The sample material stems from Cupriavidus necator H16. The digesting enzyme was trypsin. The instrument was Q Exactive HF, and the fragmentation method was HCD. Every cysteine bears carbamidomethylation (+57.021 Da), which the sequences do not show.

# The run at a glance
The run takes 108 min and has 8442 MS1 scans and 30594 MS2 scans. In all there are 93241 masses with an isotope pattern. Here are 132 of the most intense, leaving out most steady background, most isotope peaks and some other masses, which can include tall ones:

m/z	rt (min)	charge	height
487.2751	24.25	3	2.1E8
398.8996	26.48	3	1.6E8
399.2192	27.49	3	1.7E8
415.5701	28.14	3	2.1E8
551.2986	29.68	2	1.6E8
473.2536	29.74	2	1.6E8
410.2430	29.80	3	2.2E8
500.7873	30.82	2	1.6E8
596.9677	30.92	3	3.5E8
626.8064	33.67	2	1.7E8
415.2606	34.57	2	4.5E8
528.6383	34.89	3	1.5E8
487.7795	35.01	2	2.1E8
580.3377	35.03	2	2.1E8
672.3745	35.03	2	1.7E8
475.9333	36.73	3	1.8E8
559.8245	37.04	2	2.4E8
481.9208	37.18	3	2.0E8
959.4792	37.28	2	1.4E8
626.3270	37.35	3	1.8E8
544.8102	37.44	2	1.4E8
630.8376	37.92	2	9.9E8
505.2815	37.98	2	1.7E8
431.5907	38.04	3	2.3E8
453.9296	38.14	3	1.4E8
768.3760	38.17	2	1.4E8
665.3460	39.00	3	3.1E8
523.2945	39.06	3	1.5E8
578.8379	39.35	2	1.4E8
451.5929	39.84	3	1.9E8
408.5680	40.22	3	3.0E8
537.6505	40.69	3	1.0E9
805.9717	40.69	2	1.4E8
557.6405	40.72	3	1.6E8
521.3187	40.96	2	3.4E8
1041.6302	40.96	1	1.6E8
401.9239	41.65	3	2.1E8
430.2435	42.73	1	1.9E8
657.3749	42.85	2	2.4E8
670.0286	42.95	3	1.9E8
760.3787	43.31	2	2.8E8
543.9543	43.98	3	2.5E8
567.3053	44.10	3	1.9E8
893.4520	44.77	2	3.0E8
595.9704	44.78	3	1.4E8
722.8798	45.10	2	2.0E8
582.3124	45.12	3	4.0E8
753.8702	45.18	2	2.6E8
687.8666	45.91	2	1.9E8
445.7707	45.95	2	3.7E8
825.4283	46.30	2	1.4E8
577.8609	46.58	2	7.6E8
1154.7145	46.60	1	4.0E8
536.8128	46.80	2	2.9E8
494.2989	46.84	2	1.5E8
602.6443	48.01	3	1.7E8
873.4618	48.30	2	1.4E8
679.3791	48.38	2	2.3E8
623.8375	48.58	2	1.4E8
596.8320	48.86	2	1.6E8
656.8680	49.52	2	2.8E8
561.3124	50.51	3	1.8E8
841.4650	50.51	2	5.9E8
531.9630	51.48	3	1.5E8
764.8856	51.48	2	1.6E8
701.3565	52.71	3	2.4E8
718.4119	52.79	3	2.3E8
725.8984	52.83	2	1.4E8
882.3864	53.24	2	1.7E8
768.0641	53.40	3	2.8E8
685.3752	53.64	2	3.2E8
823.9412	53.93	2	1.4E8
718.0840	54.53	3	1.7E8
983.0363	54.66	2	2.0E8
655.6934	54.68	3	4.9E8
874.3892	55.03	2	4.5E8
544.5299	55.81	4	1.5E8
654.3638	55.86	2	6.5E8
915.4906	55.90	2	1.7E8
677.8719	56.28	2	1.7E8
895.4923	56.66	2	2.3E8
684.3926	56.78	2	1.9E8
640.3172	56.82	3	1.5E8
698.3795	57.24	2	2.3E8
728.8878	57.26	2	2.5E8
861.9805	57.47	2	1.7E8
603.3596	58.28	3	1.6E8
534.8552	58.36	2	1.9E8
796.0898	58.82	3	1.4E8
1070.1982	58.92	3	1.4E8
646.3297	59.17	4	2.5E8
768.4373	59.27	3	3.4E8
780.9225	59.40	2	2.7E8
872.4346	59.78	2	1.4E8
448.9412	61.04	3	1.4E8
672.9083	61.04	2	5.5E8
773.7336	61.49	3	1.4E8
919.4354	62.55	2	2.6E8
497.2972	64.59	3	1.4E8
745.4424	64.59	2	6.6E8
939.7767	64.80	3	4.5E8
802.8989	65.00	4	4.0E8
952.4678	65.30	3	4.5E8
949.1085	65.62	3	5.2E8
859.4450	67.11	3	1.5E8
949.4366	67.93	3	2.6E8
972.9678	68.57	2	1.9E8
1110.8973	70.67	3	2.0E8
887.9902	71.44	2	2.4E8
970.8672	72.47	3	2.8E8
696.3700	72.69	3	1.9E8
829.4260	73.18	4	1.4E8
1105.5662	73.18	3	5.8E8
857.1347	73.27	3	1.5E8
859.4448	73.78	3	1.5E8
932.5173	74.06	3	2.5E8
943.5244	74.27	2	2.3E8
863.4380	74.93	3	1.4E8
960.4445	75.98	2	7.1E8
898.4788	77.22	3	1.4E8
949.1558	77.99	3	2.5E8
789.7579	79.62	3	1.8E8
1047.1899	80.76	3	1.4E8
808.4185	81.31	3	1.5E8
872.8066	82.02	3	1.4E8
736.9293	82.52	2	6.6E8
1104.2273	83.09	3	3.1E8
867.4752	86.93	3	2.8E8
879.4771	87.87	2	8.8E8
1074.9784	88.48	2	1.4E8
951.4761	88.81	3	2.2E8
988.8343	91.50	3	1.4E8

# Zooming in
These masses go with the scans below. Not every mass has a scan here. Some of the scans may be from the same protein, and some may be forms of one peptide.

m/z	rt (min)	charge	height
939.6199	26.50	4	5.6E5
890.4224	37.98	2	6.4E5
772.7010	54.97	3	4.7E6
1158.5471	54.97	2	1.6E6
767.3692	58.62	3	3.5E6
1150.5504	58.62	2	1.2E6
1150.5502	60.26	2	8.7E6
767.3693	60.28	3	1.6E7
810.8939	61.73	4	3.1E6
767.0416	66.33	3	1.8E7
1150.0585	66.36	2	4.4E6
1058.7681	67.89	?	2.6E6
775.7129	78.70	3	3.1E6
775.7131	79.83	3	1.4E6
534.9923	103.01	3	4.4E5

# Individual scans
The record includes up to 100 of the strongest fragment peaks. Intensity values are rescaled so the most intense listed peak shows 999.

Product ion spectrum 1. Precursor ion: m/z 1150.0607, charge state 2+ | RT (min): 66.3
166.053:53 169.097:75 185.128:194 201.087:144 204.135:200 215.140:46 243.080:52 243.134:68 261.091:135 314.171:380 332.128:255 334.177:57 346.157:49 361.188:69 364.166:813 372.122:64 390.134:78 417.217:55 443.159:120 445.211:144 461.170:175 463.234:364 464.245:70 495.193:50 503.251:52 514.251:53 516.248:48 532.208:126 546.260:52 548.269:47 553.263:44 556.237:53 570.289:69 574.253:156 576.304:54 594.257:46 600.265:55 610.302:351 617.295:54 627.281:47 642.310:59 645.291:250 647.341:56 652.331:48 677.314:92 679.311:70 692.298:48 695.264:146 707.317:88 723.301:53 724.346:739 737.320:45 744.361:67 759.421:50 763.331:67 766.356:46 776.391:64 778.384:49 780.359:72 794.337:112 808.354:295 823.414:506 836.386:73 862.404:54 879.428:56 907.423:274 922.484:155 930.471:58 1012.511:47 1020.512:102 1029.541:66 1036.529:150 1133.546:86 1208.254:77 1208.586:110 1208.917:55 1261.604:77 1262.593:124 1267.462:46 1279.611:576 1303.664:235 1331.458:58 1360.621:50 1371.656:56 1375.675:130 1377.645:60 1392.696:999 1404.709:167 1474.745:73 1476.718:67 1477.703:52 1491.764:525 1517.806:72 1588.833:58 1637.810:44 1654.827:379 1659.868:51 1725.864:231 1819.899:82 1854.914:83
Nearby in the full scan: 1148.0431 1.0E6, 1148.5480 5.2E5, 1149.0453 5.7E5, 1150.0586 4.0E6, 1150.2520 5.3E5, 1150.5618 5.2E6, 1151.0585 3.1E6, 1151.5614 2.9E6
Annotated peaks:
204.14 y2 +GK
364.17 y3 +C
463.23 y4 +V
610.30 y5 +F
724.35 y6 +N
823.41 y7 +V
922.48 y8 +V
1036.53 y9 +N
1279.61 y11 +EN
1392.70 y12 +L
1491.76 y13 +V
1654.83 y14 +Y
1725.86 y15 +A
1854.91 y16 +E
185.13 b2 +LA
314.17 b3 +E
445.21 b4 +M
574.25 b5 +E
645.29 b6 +A
808.35 b7 +Y
907.42 b8 +V
1020.51 b9 +L
1377.65 b12 +ENN
1476.72 b13 +V
346.16 y3-H2O
707.32 y6-NH3
1133.55 y10-NH3
1261.60 y11-H2O
1262.59 y11-NH3
1375.68 y12-NH3
1474.75 y13-NH3
1637.81 y14-NH3
627.28 b6-H2O
1360.62 b12-NH3
417.22 a4
546.26 a5
617.30 a6
780.36 a7
879.43 a8
201.09 AE internal
215.14 LE-CO internal
243.08 EM-H2O internal
243.13 LE internal
261.09 EM internal
332.13 AEM internal
334.18 AYV internal
361.19 VNF internal
372.12 EME-H2O internal
390.13 EME internal
461.17 AEME internal
495.19 MEAY internal
Rank 1: LAEMEAYVLENNVVNFVCGK
Match confidence: 99%
Source protein: Trigger factor (tig, Q0KBK5)

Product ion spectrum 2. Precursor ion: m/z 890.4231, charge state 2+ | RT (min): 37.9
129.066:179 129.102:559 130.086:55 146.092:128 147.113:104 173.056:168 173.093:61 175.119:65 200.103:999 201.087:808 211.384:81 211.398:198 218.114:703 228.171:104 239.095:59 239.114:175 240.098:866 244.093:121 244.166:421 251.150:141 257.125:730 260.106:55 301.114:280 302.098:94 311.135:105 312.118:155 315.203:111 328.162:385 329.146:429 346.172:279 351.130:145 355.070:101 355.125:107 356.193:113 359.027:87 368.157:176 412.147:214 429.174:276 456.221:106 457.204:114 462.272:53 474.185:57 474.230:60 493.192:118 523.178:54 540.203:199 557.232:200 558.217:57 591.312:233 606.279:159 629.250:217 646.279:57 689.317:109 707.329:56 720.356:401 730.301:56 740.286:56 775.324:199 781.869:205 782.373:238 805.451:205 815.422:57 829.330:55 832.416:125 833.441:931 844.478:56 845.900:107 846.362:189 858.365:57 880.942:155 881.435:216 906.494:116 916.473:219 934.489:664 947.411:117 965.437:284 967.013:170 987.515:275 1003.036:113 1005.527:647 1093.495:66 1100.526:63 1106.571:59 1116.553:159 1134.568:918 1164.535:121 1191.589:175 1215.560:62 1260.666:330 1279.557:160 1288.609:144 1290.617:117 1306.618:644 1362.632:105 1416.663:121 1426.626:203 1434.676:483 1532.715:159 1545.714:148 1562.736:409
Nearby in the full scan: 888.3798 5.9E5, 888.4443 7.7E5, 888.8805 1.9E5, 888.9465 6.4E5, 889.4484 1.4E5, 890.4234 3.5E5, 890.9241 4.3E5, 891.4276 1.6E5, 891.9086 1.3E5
Annotated peaks:
218.11 y2 +QA
346.17 y3 +Q
474.23 y4 +Q
646.28 y6 +GN[+0.9840]
775.32 y7 +E
846.36 y8 +A
947.41 y9 +T
228.17 b2 +KV
315.20 b3 +S
462.27 b4 +F
591.31 b5 +E
720.36 b6 +E
833.44 b7 +L
934.49 b8 +T
1005.53 b9 +A
1134.57 b10 +E
1191.59 b11 +G
1306.62 b12 +N[+0.9840]
1434.68 b13 +Q
1562.74 b14 +Q
781.87 b14^2
845.90 b15^2 +Q
200.10 y2-H2O
201.09 y2-NH3
328.16 y3-H2O
329.15 y3-NH3
456.22 y4-H2O
457.20 y4-NH3
629.25 y6-NH3
829.33 y8-NH3
815.42 b7-H2O
916.47 b8-H2O
987.52 b9-H2O
1116.55 b10-H2O
1288.61 b12-H2O
1416.66 b13-H2O
1545.71 b14-NH3
805.45 a7
906.49 a8
1106.57 a10
173.06 GN[+0.9840] internal
173.09 TA internal
244.09 N[+0.9840]Q internal
257.13 QQ internal
301.11 GN[+0.9840]Q internal
302.10 EGN[+0.9840] internal
429.17 GN[+0.9840]QQ internal
493.19 SFEE internal
782.37 b14^2 iso1
Rank 1: KVSFEELTAEGN[+0.9840]QQQA
Match confidence: 99%
Source protein: Trigger factor (tig, Q0KBK5)

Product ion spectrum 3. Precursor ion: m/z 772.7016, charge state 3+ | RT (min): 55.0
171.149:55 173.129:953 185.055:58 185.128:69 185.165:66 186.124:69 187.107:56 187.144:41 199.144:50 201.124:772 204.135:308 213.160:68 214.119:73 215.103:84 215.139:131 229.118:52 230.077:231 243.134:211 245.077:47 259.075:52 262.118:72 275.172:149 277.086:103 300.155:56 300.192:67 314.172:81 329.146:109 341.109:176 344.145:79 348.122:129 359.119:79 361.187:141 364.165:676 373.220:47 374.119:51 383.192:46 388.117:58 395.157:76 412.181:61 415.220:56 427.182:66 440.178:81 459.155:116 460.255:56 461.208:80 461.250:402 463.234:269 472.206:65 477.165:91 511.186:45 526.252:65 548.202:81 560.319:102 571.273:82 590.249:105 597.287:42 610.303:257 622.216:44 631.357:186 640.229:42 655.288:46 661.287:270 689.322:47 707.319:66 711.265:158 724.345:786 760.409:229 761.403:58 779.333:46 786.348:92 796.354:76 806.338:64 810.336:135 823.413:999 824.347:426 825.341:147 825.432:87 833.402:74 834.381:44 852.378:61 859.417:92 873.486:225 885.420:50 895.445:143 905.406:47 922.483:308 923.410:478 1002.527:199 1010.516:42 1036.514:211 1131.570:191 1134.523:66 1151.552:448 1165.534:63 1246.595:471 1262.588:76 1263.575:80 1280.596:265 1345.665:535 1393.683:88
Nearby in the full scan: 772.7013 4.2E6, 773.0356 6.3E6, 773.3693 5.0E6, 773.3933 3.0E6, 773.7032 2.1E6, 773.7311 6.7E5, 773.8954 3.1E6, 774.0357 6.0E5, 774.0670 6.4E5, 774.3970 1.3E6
Against scan 1, this peptide measures about 16.98 Da heavier. Recurring here: that scan's b3, y2, y3, y4, y5, y6, y7 and y8.
Annotated peaks:
204.14 y2 +GK
364.17 y3 +C
463.23 y4 +V
610.30 y5 +F
724.35 y6 +N
823.41 y7 +V
922.48 y8 +V
1151.55 y10 +N[+0.9840]N
1393.68 y12 +LE
185.13 b2 +LA
314.17 b3 +E
461.21 b4 +M[+15.9949]
590.25 b5 +E
661.29 b6 +A
824.35 b7 +Y
186.12 y2-H2O
187.11 y2-NH3
707.32 y6-NH3
1134.52 y10-NH3
1262.59 y11-H2O
1263.58 y11-NH3
526.25 b5-CH4SO
597.29 b6-CH4SO
806.34 b7-H2O
859.42 b8-CH4SO
905.41 b8-H2O
796.35 a7
171.15 VV-CO internal
185.17 VL-CO internal
199.14 VV internal
213.16 VL internal
214.12 NV internal
215.14 LE-CO internal
230.08 N[+0.9840]N internal
243.13 LE internal
245.08 EN[+0.9840] internal
259.08 EM[+15.9949]-H2O internal
262.12 NF internal
277.09 EM[+15.9949] internal
329.15 N[+0.9840]NV internal
341.11 EN[+0.9840]N-H2O internal
348.12 AEM[+15.9949] internal
359.12 EN[+0.9840]N internal
361.19 VNF internal
460.26 VVNF internal
472.21 LEN[+0.9840]N internal
477.17 AEM[+15.9949]E internal
511.19 M[+15.9949]EAY internal
Rank 1: LAEM[+15.9949]EAYVLEN[+0.9840]NVVNFVCGK
Match confidence: 60%
Also possible: LAEM[+15.9949]EAYVLENN[+0.9840]VVNFVCGK (40%)
Source protein: Trigger factor (tig, Q0KBK5)

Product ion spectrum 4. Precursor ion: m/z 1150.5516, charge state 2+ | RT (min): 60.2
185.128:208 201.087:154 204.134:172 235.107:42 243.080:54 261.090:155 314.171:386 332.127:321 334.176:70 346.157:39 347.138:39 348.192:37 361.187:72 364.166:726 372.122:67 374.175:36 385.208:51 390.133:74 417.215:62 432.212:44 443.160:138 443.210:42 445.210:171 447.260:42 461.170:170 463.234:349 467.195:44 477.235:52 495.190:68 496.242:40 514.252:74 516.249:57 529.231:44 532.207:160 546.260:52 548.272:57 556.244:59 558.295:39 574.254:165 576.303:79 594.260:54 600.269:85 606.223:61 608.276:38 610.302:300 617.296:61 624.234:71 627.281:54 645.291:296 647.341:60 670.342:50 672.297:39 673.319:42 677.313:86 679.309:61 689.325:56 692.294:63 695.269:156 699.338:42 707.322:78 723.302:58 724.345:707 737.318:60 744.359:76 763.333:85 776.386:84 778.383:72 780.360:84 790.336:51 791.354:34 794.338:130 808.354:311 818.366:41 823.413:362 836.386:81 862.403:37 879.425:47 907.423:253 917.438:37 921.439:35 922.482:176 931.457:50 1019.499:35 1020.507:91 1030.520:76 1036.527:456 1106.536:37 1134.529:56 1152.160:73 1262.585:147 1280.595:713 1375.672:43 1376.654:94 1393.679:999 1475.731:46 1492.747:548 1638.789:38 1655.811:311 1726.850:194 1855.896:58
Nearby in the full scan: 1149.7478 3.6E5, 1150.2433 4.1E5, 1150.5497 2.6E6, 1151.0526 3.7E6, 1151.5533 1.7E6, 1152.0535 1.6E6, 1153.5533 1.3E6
Relative to scan 1, this peptide measures about 0.98 Da heavier. The peaks in common include that scan's y2, y3, y4, y5, y6, y7, y8 and y9. Shifted by that mass: scan 1's y11 to 1280.60, y12 to 1393.68, y13 to 1492.75, y14 to 1655.81, y15 to 1726.85.
Annotated peaks:
204.13 y2 +GK
364.17 y3 +C
463.23 y4 +V
610.30 y5 +F
724.35 y6 +N
823.41 y7 +V
922.48 y8 +V
1036.53 y9 +N
1280.60 y11 +EN[+0.9840]
1393.68 y12 +L
1492.75 y13 +V
1655.81 y14 +Y
1726.85 y15 +A
1855.90 y16 +E
185.13 b2 +LA
314.17 b3 +E
445.21 b4 +M
574.25 b5 +E
645.29 b6 +A
808.35 b7 +Y
907.42 b8 +V
1020.51 b9 +L
346.16 y3-H2O
347.14 y3-NH3
707.32 y6-NH3
1019.50 y9-NH3
1134.53 y10-NH3
1262.59 y11-H2O
1375.67 y12-H2O
1376.65 y12-NH3
1475.73 y13-NH3
1638.79 y14-NH3
556.24 b5-H2O
627.28 b6-H2O
417.22 a4
546.26 a5
617.30 a6
780.36 a7
879.43 a8
201.09 AE internal
235.11 AY internal
243.08 EM-H2O internal
261.09 EM internal
332.13 AEM internal
334.18 AYV internal
361.19 VNF internal
372.12 EME-H2O internal
390.13 EME internal
447.26 AYVL internal
461.17 AEME internal
495.19 MEAY internal
Rank 1: LAEMEAYVLEN[+0.9840]NVVNFVCGK
Match confidence: 98%
Source protein: Trigger factor (tig, Q0KBK5)

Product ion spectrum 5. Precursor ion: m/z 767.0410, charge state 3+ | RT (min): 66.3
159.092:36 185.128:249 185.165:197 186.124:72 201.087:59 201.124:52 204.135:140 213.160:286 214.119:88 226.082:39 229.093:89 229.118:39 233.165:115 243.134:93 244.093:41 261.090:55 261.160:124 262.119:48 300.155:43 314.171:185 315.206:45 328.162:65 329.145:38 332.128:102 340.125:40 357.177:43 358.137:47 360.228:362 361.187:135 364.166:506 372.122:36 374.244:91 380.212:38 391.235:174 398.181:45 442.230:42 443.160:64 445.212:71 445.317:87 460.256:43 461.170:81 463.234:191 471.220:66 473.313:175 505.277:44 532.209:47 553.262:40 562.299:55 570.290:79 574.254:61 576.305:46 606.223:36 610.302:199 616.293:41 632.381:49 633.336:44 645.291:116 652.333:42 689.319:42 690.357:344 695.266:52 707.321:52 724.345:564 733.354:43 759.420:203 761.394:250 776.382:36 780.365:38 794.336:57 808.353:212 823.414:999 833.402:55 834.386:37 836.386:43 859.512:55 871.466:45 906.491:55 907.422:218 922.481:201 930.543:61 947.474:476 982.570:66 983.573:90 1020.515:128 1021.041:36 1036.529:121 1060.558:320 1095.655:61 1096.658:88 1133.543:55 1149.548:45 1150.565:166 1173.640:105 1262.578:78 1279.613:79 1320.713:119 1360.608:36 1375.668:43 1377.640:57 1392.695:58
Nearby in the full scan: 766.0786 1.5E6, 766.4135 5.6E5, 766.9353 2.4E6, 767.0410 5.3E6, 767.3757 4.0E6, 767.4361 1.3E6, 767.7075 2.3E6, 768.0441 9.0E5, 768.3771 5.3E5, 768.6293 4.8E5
The same neutral mass as scan 1, at another charge and at about the same time. Shared peaks include scan 1's y4, y5, y6, y7, y8, y9, y11 and y12.
Annotated peaks:
204.14 y2 +GK
364.17 y3 +C
463.23 y4 +V
610.30 y5 +F
724.35 y6 +N
823.41 y7 +V
922.48 y8 +V
1036.53 y9 +N
1150.57 y10 +N
1279.61 y11 +E
1392.70 y12 +L
185.13 b2 +LA
314.17 b3 +E
445.21 b4 +M
574.25 b5 +E
645.29 b6 +A
808.35 b7 +Y
907.42 b8 +V
1020.52 b9 +L
1149.55 b10 +E
1377.64 b12 +NN
186.12 y2-H2O
707.32 y6-NH3
1133.54 y10-NH3
1262.58 y11-NH3
1375.67 y12-NH3
1360.61 b12-NH3
780.37 a7
185.17 VL-CO internal
201.09 AE internal
213.16 VL internal
214.12 NV internal
226.08 EN-H2O internal
229.09 NN internal
243.13 LE internal
244.09 EN internal
261.09 EM internal
262.12 NF internal
328.16 NNV internal
332.13 AEM internal
340.13 ENN-H2O internal
357.18 LEN internal
358.14 ENN internal
361.19 VNF internal
460.26 VVNF internal
461.17 AEME internal
471.22 LENN internal
Rank 1: LAEMEAYVLENNVVNFVCGK
Match confidence: 99%
Source protein: Trigger factor (tig, Q0KBK5)

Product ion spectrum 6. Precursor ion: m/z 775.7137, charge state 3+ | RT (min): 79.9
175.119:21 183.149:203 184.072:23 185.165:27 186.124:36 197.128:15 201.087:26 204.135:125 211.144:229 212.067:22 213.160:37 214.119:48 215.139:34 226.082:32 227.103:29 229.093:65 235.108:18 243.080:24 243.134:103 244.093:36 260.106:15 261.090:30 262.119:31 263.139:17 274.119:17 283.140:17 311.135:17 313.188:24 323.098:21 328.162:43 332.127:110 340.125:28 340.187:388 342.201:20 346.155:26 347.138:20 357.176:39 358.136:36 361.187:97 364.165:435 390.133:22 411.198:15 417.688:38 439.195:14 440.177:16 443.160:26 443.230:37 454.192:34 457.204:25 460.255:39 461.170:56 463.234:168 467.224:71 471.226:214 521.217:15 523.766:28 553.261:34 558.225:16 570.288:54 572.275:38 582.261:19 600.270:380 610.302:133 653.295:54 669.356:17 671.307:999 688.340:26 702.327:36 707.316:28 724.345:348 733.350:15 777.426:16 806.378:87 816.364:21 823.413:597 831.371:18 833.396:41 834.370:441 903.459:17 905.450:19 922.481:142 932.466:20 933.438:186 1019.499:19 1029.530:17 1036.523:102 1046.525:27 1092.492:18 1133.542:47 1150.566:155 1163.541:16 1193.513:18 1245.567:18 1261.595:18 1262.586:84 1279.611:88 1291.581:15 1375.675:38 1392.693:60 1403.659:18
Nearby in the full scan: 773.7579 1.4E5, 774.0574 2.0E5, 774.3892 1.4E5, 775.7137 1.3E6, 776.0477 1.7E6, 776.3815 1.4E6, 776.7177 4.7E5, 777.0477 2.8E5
Relative to scan 1, this peptide measures about 26.01 Da heavier. Shared peaks include scan 1's y4, y5, y6, y7, y8, y9, y11 and y12. Moved by the same mass: scan 1's b2 to 211.14, b3 to 340.19, b4 to 471.23, b5 to 600.27, b6 to 671.31.
Annotated peaks:
204.14 y2 +GK
364.17 y3 +C
463.23 y4 +V
610.30 y5 +F
724.35 y6 +N
823.41 y7 +V
922.48 y8 +V
1036.52 y9 +N
1150.57 y10 +N
1279.61 y11 +E
1392.69 y12 +L
211.14 b2 +[+26.0157]-LA
340.19 b3 +E
471.23 b4 +M
600.27 b5 +E
671.31 b6 +A
834.37 b7 +Y
933.44 b8 +V
1046.53 b9 +L
1403.66 b12 +ENN
186.12 y2-H2O
346.16 y3-H2O
347.14 y3-NH3
707.32 y6-NH3
905.45 y8-NH3
1019.50 y9-NH3
1133.54 y10-NH3
1261.60 y11-H2O
1262.59 y11-NH3
1375.68 y12-NH3
688.34 y12-NH3^2
582.26 b5-H2O
653.30 b6-H2O
816.36 b7-H2O
183.15 a2
443.23 a4
572.28 a5
806.38 a7
185.17 VL-CO internal
201.09 AE internal
213.16 VL internal
214.12 NV internal
215.14 LE-CO internal
226.08 EN-H2O internal
229.09 NN internal
235.11 AY internal
243.08 EM-H2O internal
243.13 LE internal
244.09 EN internal
260.11 VC internal
261.09 EM internal
262.12 NF internal
263.14 YV internal
313.19 NVV internal
328.16 NNV internal
332.13 AEM internal
340.13 ENN-H2O internal
342.20 VLE internal
357.18 LEN internal
358.14 ENN internal
361.19 VNF internal
390.13 EME internal
457.20 ENNV internal
460.26 VVNF internal
461.17 AEME internal
521.22 NFVC internal
Rank 1: [+26.0157]-LAEMEAYVLENNVVNFVCGK
Match confidence: 90%
Source protein: Trigger factor (tig, Q0KBK5)

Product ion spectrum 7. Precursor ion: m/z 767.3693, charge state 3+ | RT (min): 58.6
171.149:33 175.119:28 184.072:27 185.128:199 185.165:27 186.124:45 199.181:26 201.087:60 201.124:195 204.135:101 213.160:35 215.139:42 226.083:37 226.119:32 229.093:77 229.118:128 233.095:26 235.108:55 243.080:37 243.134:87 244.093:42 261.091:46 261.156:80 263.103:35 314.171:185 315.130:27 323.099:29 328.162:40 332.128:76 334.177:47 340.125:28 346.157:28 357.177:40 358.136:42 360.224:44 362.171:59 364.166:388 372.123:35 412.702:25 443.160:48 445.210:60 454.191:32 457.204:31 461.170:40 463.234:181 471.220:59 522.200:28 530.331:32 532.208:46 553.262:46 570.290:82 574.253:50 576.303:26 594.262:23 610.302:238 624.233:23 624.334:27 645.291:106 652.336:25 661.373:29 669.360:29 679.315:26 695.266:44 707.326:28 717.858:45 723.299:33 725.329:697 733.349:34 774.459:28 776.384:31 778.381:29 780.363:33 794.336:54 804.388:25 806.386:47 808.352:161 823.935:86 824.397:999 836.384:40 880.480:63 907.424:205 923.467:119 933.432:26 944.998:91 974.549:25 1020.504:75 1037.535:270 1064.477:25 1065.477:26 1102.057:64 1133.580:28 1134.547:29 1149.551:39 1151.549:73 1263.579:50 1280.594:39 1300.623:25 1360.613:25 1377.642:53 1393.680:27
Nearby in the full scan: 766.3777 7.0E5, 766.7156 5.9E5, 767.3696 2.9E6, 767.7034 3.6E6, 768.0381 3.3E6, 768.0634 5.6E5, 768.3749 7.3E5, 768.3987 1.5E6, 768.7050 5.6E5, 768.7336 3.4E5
The same neutral mass as scan 4, in a different charge state, but 2 min earlier. A modification may sit on another residue here, which would move the fragments between the two sites. Recurring here: scan 4's b8, b9, y2, y3, y4, y5, y11 and y12.
Annotated peaks:
204.14 y2 +GK
364.17 y3 +C
463.23 y4 +V
610.30 y5 +F
725.33 y6 +N[+0.9840]
824.40 y7 +V
412.70 y7^2
923.47 y8 +V
1151.55 y10 +NN
1280.59 y11 +E
1393.68 y12 +L
185.13 b2 +LA
314.17 b3 +E
445.21 b4 +M
574.25 b5 +E
645.29 b6 +A
808.35 b7 +Y
907.42 b8 +V
1020.50 b9 +L
1149.55 b10 +E
1377.64 b12 +NN
186.12 y2-H2O
1360.61 b12-NH3
780.36 a7
185.17 VL-CO internal
201.09 AE internal
213.16 VL internal
215.14 LE-CO internal
226.08 EN-H2O internal
229.09 NN internal
233.10 EM-CO internal
235.11 AY internal
243.08 EM-H2O internal
243.13 LE internal
244.09 EN internal
261.09 EM internal
263.10 N[+0.9840]F internal
328.16 NNV internal
332.13 AEM internal
334.18 AYV internal
340.13 ENN-H2O internal
357.18 LEN internal
358.14 ENN internal
362.17 VN[+0.9840]F internal
457.20 ENNV internal
461.17 AEME internal
471.22 LENN internal
522.20 N[+0.9840]FVC internal
Rank 1: LAEMEAYVLENNVVN[+0.9840]FVCGK
Match confidence: 99%
Source protein: Trigger factor (tig, Q0KBK5)

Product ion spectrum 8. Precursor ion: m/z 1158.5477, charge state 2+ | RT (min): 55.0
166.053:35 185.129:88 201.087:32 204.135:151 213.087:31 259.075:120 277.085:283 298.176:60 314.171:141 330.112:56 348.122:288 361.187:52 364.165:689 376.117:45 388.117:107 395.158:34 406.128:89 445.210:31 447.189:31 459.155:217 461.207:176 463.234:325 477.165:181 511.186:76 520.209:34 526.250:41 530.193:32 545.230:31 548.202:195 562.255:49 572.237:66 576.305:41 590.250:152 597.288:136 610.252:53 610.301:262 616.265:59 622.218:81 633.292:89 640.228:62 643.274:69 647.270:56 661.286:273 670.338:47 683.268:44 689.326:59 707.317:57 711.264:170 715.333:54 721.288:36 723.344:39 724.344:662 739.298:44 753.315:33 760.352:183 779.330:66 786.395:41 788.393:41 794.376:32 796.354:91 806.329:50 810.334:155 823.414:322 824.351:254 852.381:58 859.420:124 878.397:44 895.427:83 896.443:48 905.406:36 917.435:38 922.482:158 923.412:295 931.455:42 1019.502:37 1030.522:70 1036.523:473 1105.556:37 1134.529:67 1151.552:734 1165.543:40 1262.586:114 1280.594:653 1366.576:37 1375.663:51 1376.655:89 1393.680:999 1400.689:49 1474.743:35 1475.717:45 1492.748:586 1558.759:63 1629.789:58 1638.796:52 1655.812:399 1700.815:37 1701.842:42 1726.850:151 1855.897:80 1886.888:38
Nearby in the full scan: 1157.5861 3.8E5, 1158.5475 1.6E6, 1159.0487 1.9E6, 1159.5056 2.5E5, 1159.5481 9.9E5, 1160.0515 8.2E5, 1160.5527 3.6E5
Against scan 4, this peptide measures about 15.99 Da heavier. Shared peaks include that scan's y7, y8, y9, y12, y13, y14, y15 and y16. Shifted by that mass: scan 4's b4 to 461.21, b5 to 590.25, b6 to 661.29, b7 to 824.35, b8 to 923.41.
Annotated peaks:
204.14 y2 +GK
364.17 y3 +C
463.23 y4 +V
610.30 y5 +F
724.34 y6 +N
823.41 y7 +V
922.48 y8 +V
1036.52 y9 +N
1151.55 y10 +N[+0.9840]
1393.68 y12 +LE
1492.75 y13 +V
1655.81 y14 +Y
1726.85 y15 +A
1855.90 y16 +E
185.13 b2 +LA
314.17 b3 +E
461.21 b4 +M[+15.9949]
590.25 b5 +E
661.29 b6 +A
824.35 b7 +Y
923.41 b8 +V
1165.54 b10 +LE
707.32 y6-NH3
1019.50 y9-NH3
1134.53 y10-NH3
1375.66 y12-H2O
1376.66 y12-NH3
1474.74 y13-H2O
1475.72 y13-NH3
1638.80 y14-NH3
526.25 b5-CH4SO
572.24 b5-H2O
597.29 b6-CH4SO
643.27 b6-H2O
760.35 b7-CH4SO
859.42 b8-CH4SO
905.41 b8-H2O
562.26 a5
633.29 a6
796.35 a7
895.43 a8
201.09 AE internal
259.08 EM[+15.9949]-H2O internal
277.09 EM[+15.9949] internal
330.11 AEM[+15.9949]-H2O internal
348.12 AEM[+15.9949] internal
361.19 VNF internal
388.12 EM[+15.9949]E-H2O internal
406.13 EM[+15.9949]E internal
477.17 AEM[+15.9949]E internal
511.19 M[+15.9949]EAY internal
Rank 1: LAEM[+15.9949]EAYVLEN[+0.9840]NVVNFVCGK
Match confidence: 98%
Source protein: Trigger factor (tig, Q0KBK5)

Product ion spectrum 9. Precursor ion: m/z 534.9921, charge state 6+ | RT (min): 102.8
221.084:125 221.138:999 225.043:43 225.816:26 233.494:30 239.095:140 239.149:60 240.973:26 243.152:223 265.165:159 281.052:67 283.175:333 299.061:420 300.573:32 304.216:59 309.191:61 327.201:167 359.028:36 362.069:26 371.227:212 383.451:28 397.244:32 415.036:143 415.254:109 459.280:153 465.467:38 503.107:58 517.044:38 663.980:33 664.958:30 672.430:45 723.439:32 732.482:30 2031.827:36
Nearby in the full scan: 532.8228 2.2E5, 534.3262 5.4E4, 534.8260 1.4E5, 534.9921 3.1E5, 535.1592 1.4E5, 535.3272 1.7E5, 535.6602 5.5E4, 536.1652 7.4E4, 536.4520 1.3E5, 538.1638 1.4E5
Annotated peaks: none made
Rank 1: unknown

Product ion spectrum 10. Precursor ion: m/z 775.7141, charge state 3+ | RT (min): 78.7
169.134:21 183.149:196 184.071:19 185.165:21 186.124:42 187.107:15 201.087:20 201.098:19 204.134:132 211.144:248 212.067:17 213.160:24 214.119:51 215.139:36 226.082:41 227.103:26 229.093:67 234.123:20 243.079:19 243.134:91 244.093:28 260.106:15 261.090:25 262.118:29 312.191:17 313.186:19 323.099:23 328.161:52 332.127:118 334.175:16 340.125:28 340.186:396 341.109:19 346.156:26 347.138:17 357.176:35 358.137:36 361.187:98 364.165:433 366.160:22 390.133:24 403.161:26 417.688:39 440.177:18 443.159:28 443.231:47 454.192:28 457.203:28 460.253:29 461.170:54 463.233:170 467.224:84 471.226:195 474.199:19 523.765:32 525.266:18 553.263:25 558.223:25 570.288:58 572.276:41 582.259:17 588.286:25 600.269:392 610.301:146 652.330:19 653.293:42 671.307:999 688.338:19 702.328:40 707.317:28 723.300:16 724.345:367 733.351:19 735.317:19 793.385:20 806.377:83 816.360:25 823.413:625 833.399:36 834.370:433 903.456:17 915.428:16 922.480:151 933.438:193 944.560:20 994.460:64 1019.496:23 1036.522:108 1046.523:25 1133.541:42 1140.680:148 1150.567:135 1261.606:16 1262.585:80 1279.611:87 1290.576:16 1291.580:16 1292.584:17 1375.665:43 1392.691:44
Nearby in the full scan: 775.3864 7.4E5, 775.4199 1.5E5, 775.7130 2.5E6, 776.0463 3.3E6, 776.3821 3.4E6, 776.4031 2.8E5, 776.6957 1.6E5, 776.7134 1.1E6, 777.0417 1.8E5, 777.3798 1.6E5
The same precursor as scan 6. Recurring here: scan 6's y5, y6, y7, y8, y9, y10, y11 and y12.
Annotated peaks:
204.13 y2 +GK
364.17 y3 +C
463.23 y4 +V
610.30 y5 +F
724.35 y6 +N
823.41 y7 +V
922.48 y8 +V
1036.52 y9 +N
1150.57 y10 +N
1279.61 y11 +E
1392.69 y12 +L
211.14 b2 +[+26.0157]-LA
340.19 b3 +E
471.23 b4 +M
600.27 b5 +E
671.31 b6 +A
834.37 b7 +Y
933.44 b8 +V
1046.52 b9 +L
186.12 y2-H2O
187.11 y2-NH3
346.16 y3-H2O
347.14 y3-NH3
707.32 y6-NH3
1019.50 y9-NH3
1133.54 y10-NH3
1261.61 y11-H2O
1262.59 y11-NH3
1375.67 y12-NH3
688.34 y12-NH3^2
582.26 b5-H2O
653.29 b6-H2O
816.36 b7-H2O
915.43 b8-H2O
183.15 a2
312.19 a3
443.23 a4
572.28 a5
806.38 a7
185.17 VL-CO internal
201.09 AE internal
201.10 NN-CO internal
213.16 VL internal
214.12 NV internal
215.14 LE-CO internal
226.08 EN-H2O internal
229.09 NN internal
234.12 NF-CO internal
243.08 EM-H2O internal
243.13 LE internal
244.09 EN internal
260.11 VC internal
261.09 EM internal
262.12 NF internal
313.19 NVV internal
328.16 NNV internal
332.13 AEM internal
334.18 AYV internal
340.13 ENN-H2O internal
357.18 LEN internal
358.14 ENN internal
361.19 VNF internal
390.13 EME internal
457.20 ENNV internal
460.25 VVNF internal
461.17 AEME internal
Rank 1: [+26.0157]-LAEMEAYVLENNVVNFVCGK
Match confidence: 90%
Source protein: Trigger factor (tig, Q0KBK5)

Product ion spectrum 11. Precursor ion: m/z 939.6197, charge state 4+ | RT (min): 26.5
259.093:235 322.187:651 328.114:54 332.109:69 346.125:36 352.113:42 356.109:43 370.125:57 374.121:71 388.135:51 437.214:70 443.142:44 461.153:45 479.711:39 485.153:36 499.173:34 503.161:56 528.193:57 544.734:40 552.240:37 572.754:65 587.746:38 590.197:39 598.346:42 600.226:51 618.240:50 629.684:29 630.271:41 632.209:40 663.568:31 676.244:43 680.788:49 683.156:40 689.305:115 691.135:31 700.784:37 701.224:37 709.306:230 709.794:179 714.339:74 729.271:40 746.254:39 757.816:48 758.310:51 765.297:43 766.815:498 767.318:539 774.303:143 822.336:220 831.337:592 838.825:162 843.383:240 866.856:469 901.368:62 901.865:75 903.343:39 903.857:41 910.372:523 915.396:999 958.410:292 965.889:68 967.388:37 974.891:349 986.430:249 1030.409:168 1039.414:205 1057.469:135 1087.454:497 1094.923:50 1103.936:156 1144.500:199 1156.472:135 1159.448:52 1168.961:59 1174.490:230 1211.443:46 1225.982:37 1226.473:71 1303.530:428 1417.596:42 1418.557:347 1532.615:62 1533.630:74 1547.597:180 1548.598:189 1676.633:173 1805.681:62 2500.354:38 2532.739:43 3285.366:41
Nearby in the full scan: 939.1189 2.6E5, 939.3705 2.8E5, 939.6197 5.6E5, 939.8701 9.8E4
Annotated peaks: none made
Rank 1: unidentified

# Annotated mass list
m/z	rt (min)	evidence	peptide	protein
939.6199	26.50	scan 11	unlabelled	-
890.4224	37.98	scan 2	KVSFEELTAEGN[+0.9840]QQQA	tig
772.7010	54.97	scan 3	LAEM[+15.9949]EAYVLEN[+0.9840]NVVNFVCGK (site uncertain)	tig
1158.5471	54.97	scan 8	LAEM[+15.9949]EAYVLEN[+0.9840]NVVNFVCGK	tig
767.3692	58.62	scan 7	LAEMEAYVLENNVVN[+0.9840]FVCGK	tig
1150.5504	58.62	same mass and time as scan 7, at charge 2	LAEMEAYVLENNVVN[+0.9840]FVCGK	tig
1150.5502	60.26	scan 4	LAEMEAYVLEN[+0.9840]NVVNFVCGK	tig
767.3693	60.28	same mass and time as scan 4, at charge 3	LAEMEAYVLEN[+0.9840]NVVNFVCGK	tig
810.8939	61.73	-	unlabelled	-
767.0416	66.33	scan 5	LAEMEAYVLENNVVNFVCGK	tig
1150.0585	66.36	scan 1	LAEMEAYVLENNVVNFVCGK	tig
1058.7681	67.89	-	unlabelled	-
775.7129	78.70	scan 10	[+26.0157]-LAEMEAYVLENNVVNFVCGK	tig
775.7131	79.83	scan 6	[+26.0157]-LAEMEAYVLENNVVNFVCGK	tig
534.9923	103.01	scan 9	unlabelled	-

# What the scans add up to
- Scans 1, 2, 3, 4, 5, 6, 7, 8 and 10: 2 peptides of Trigger factor (tig, Q0KBK5). These scans cover residues 410-429 and 436-451 of its 451 residues.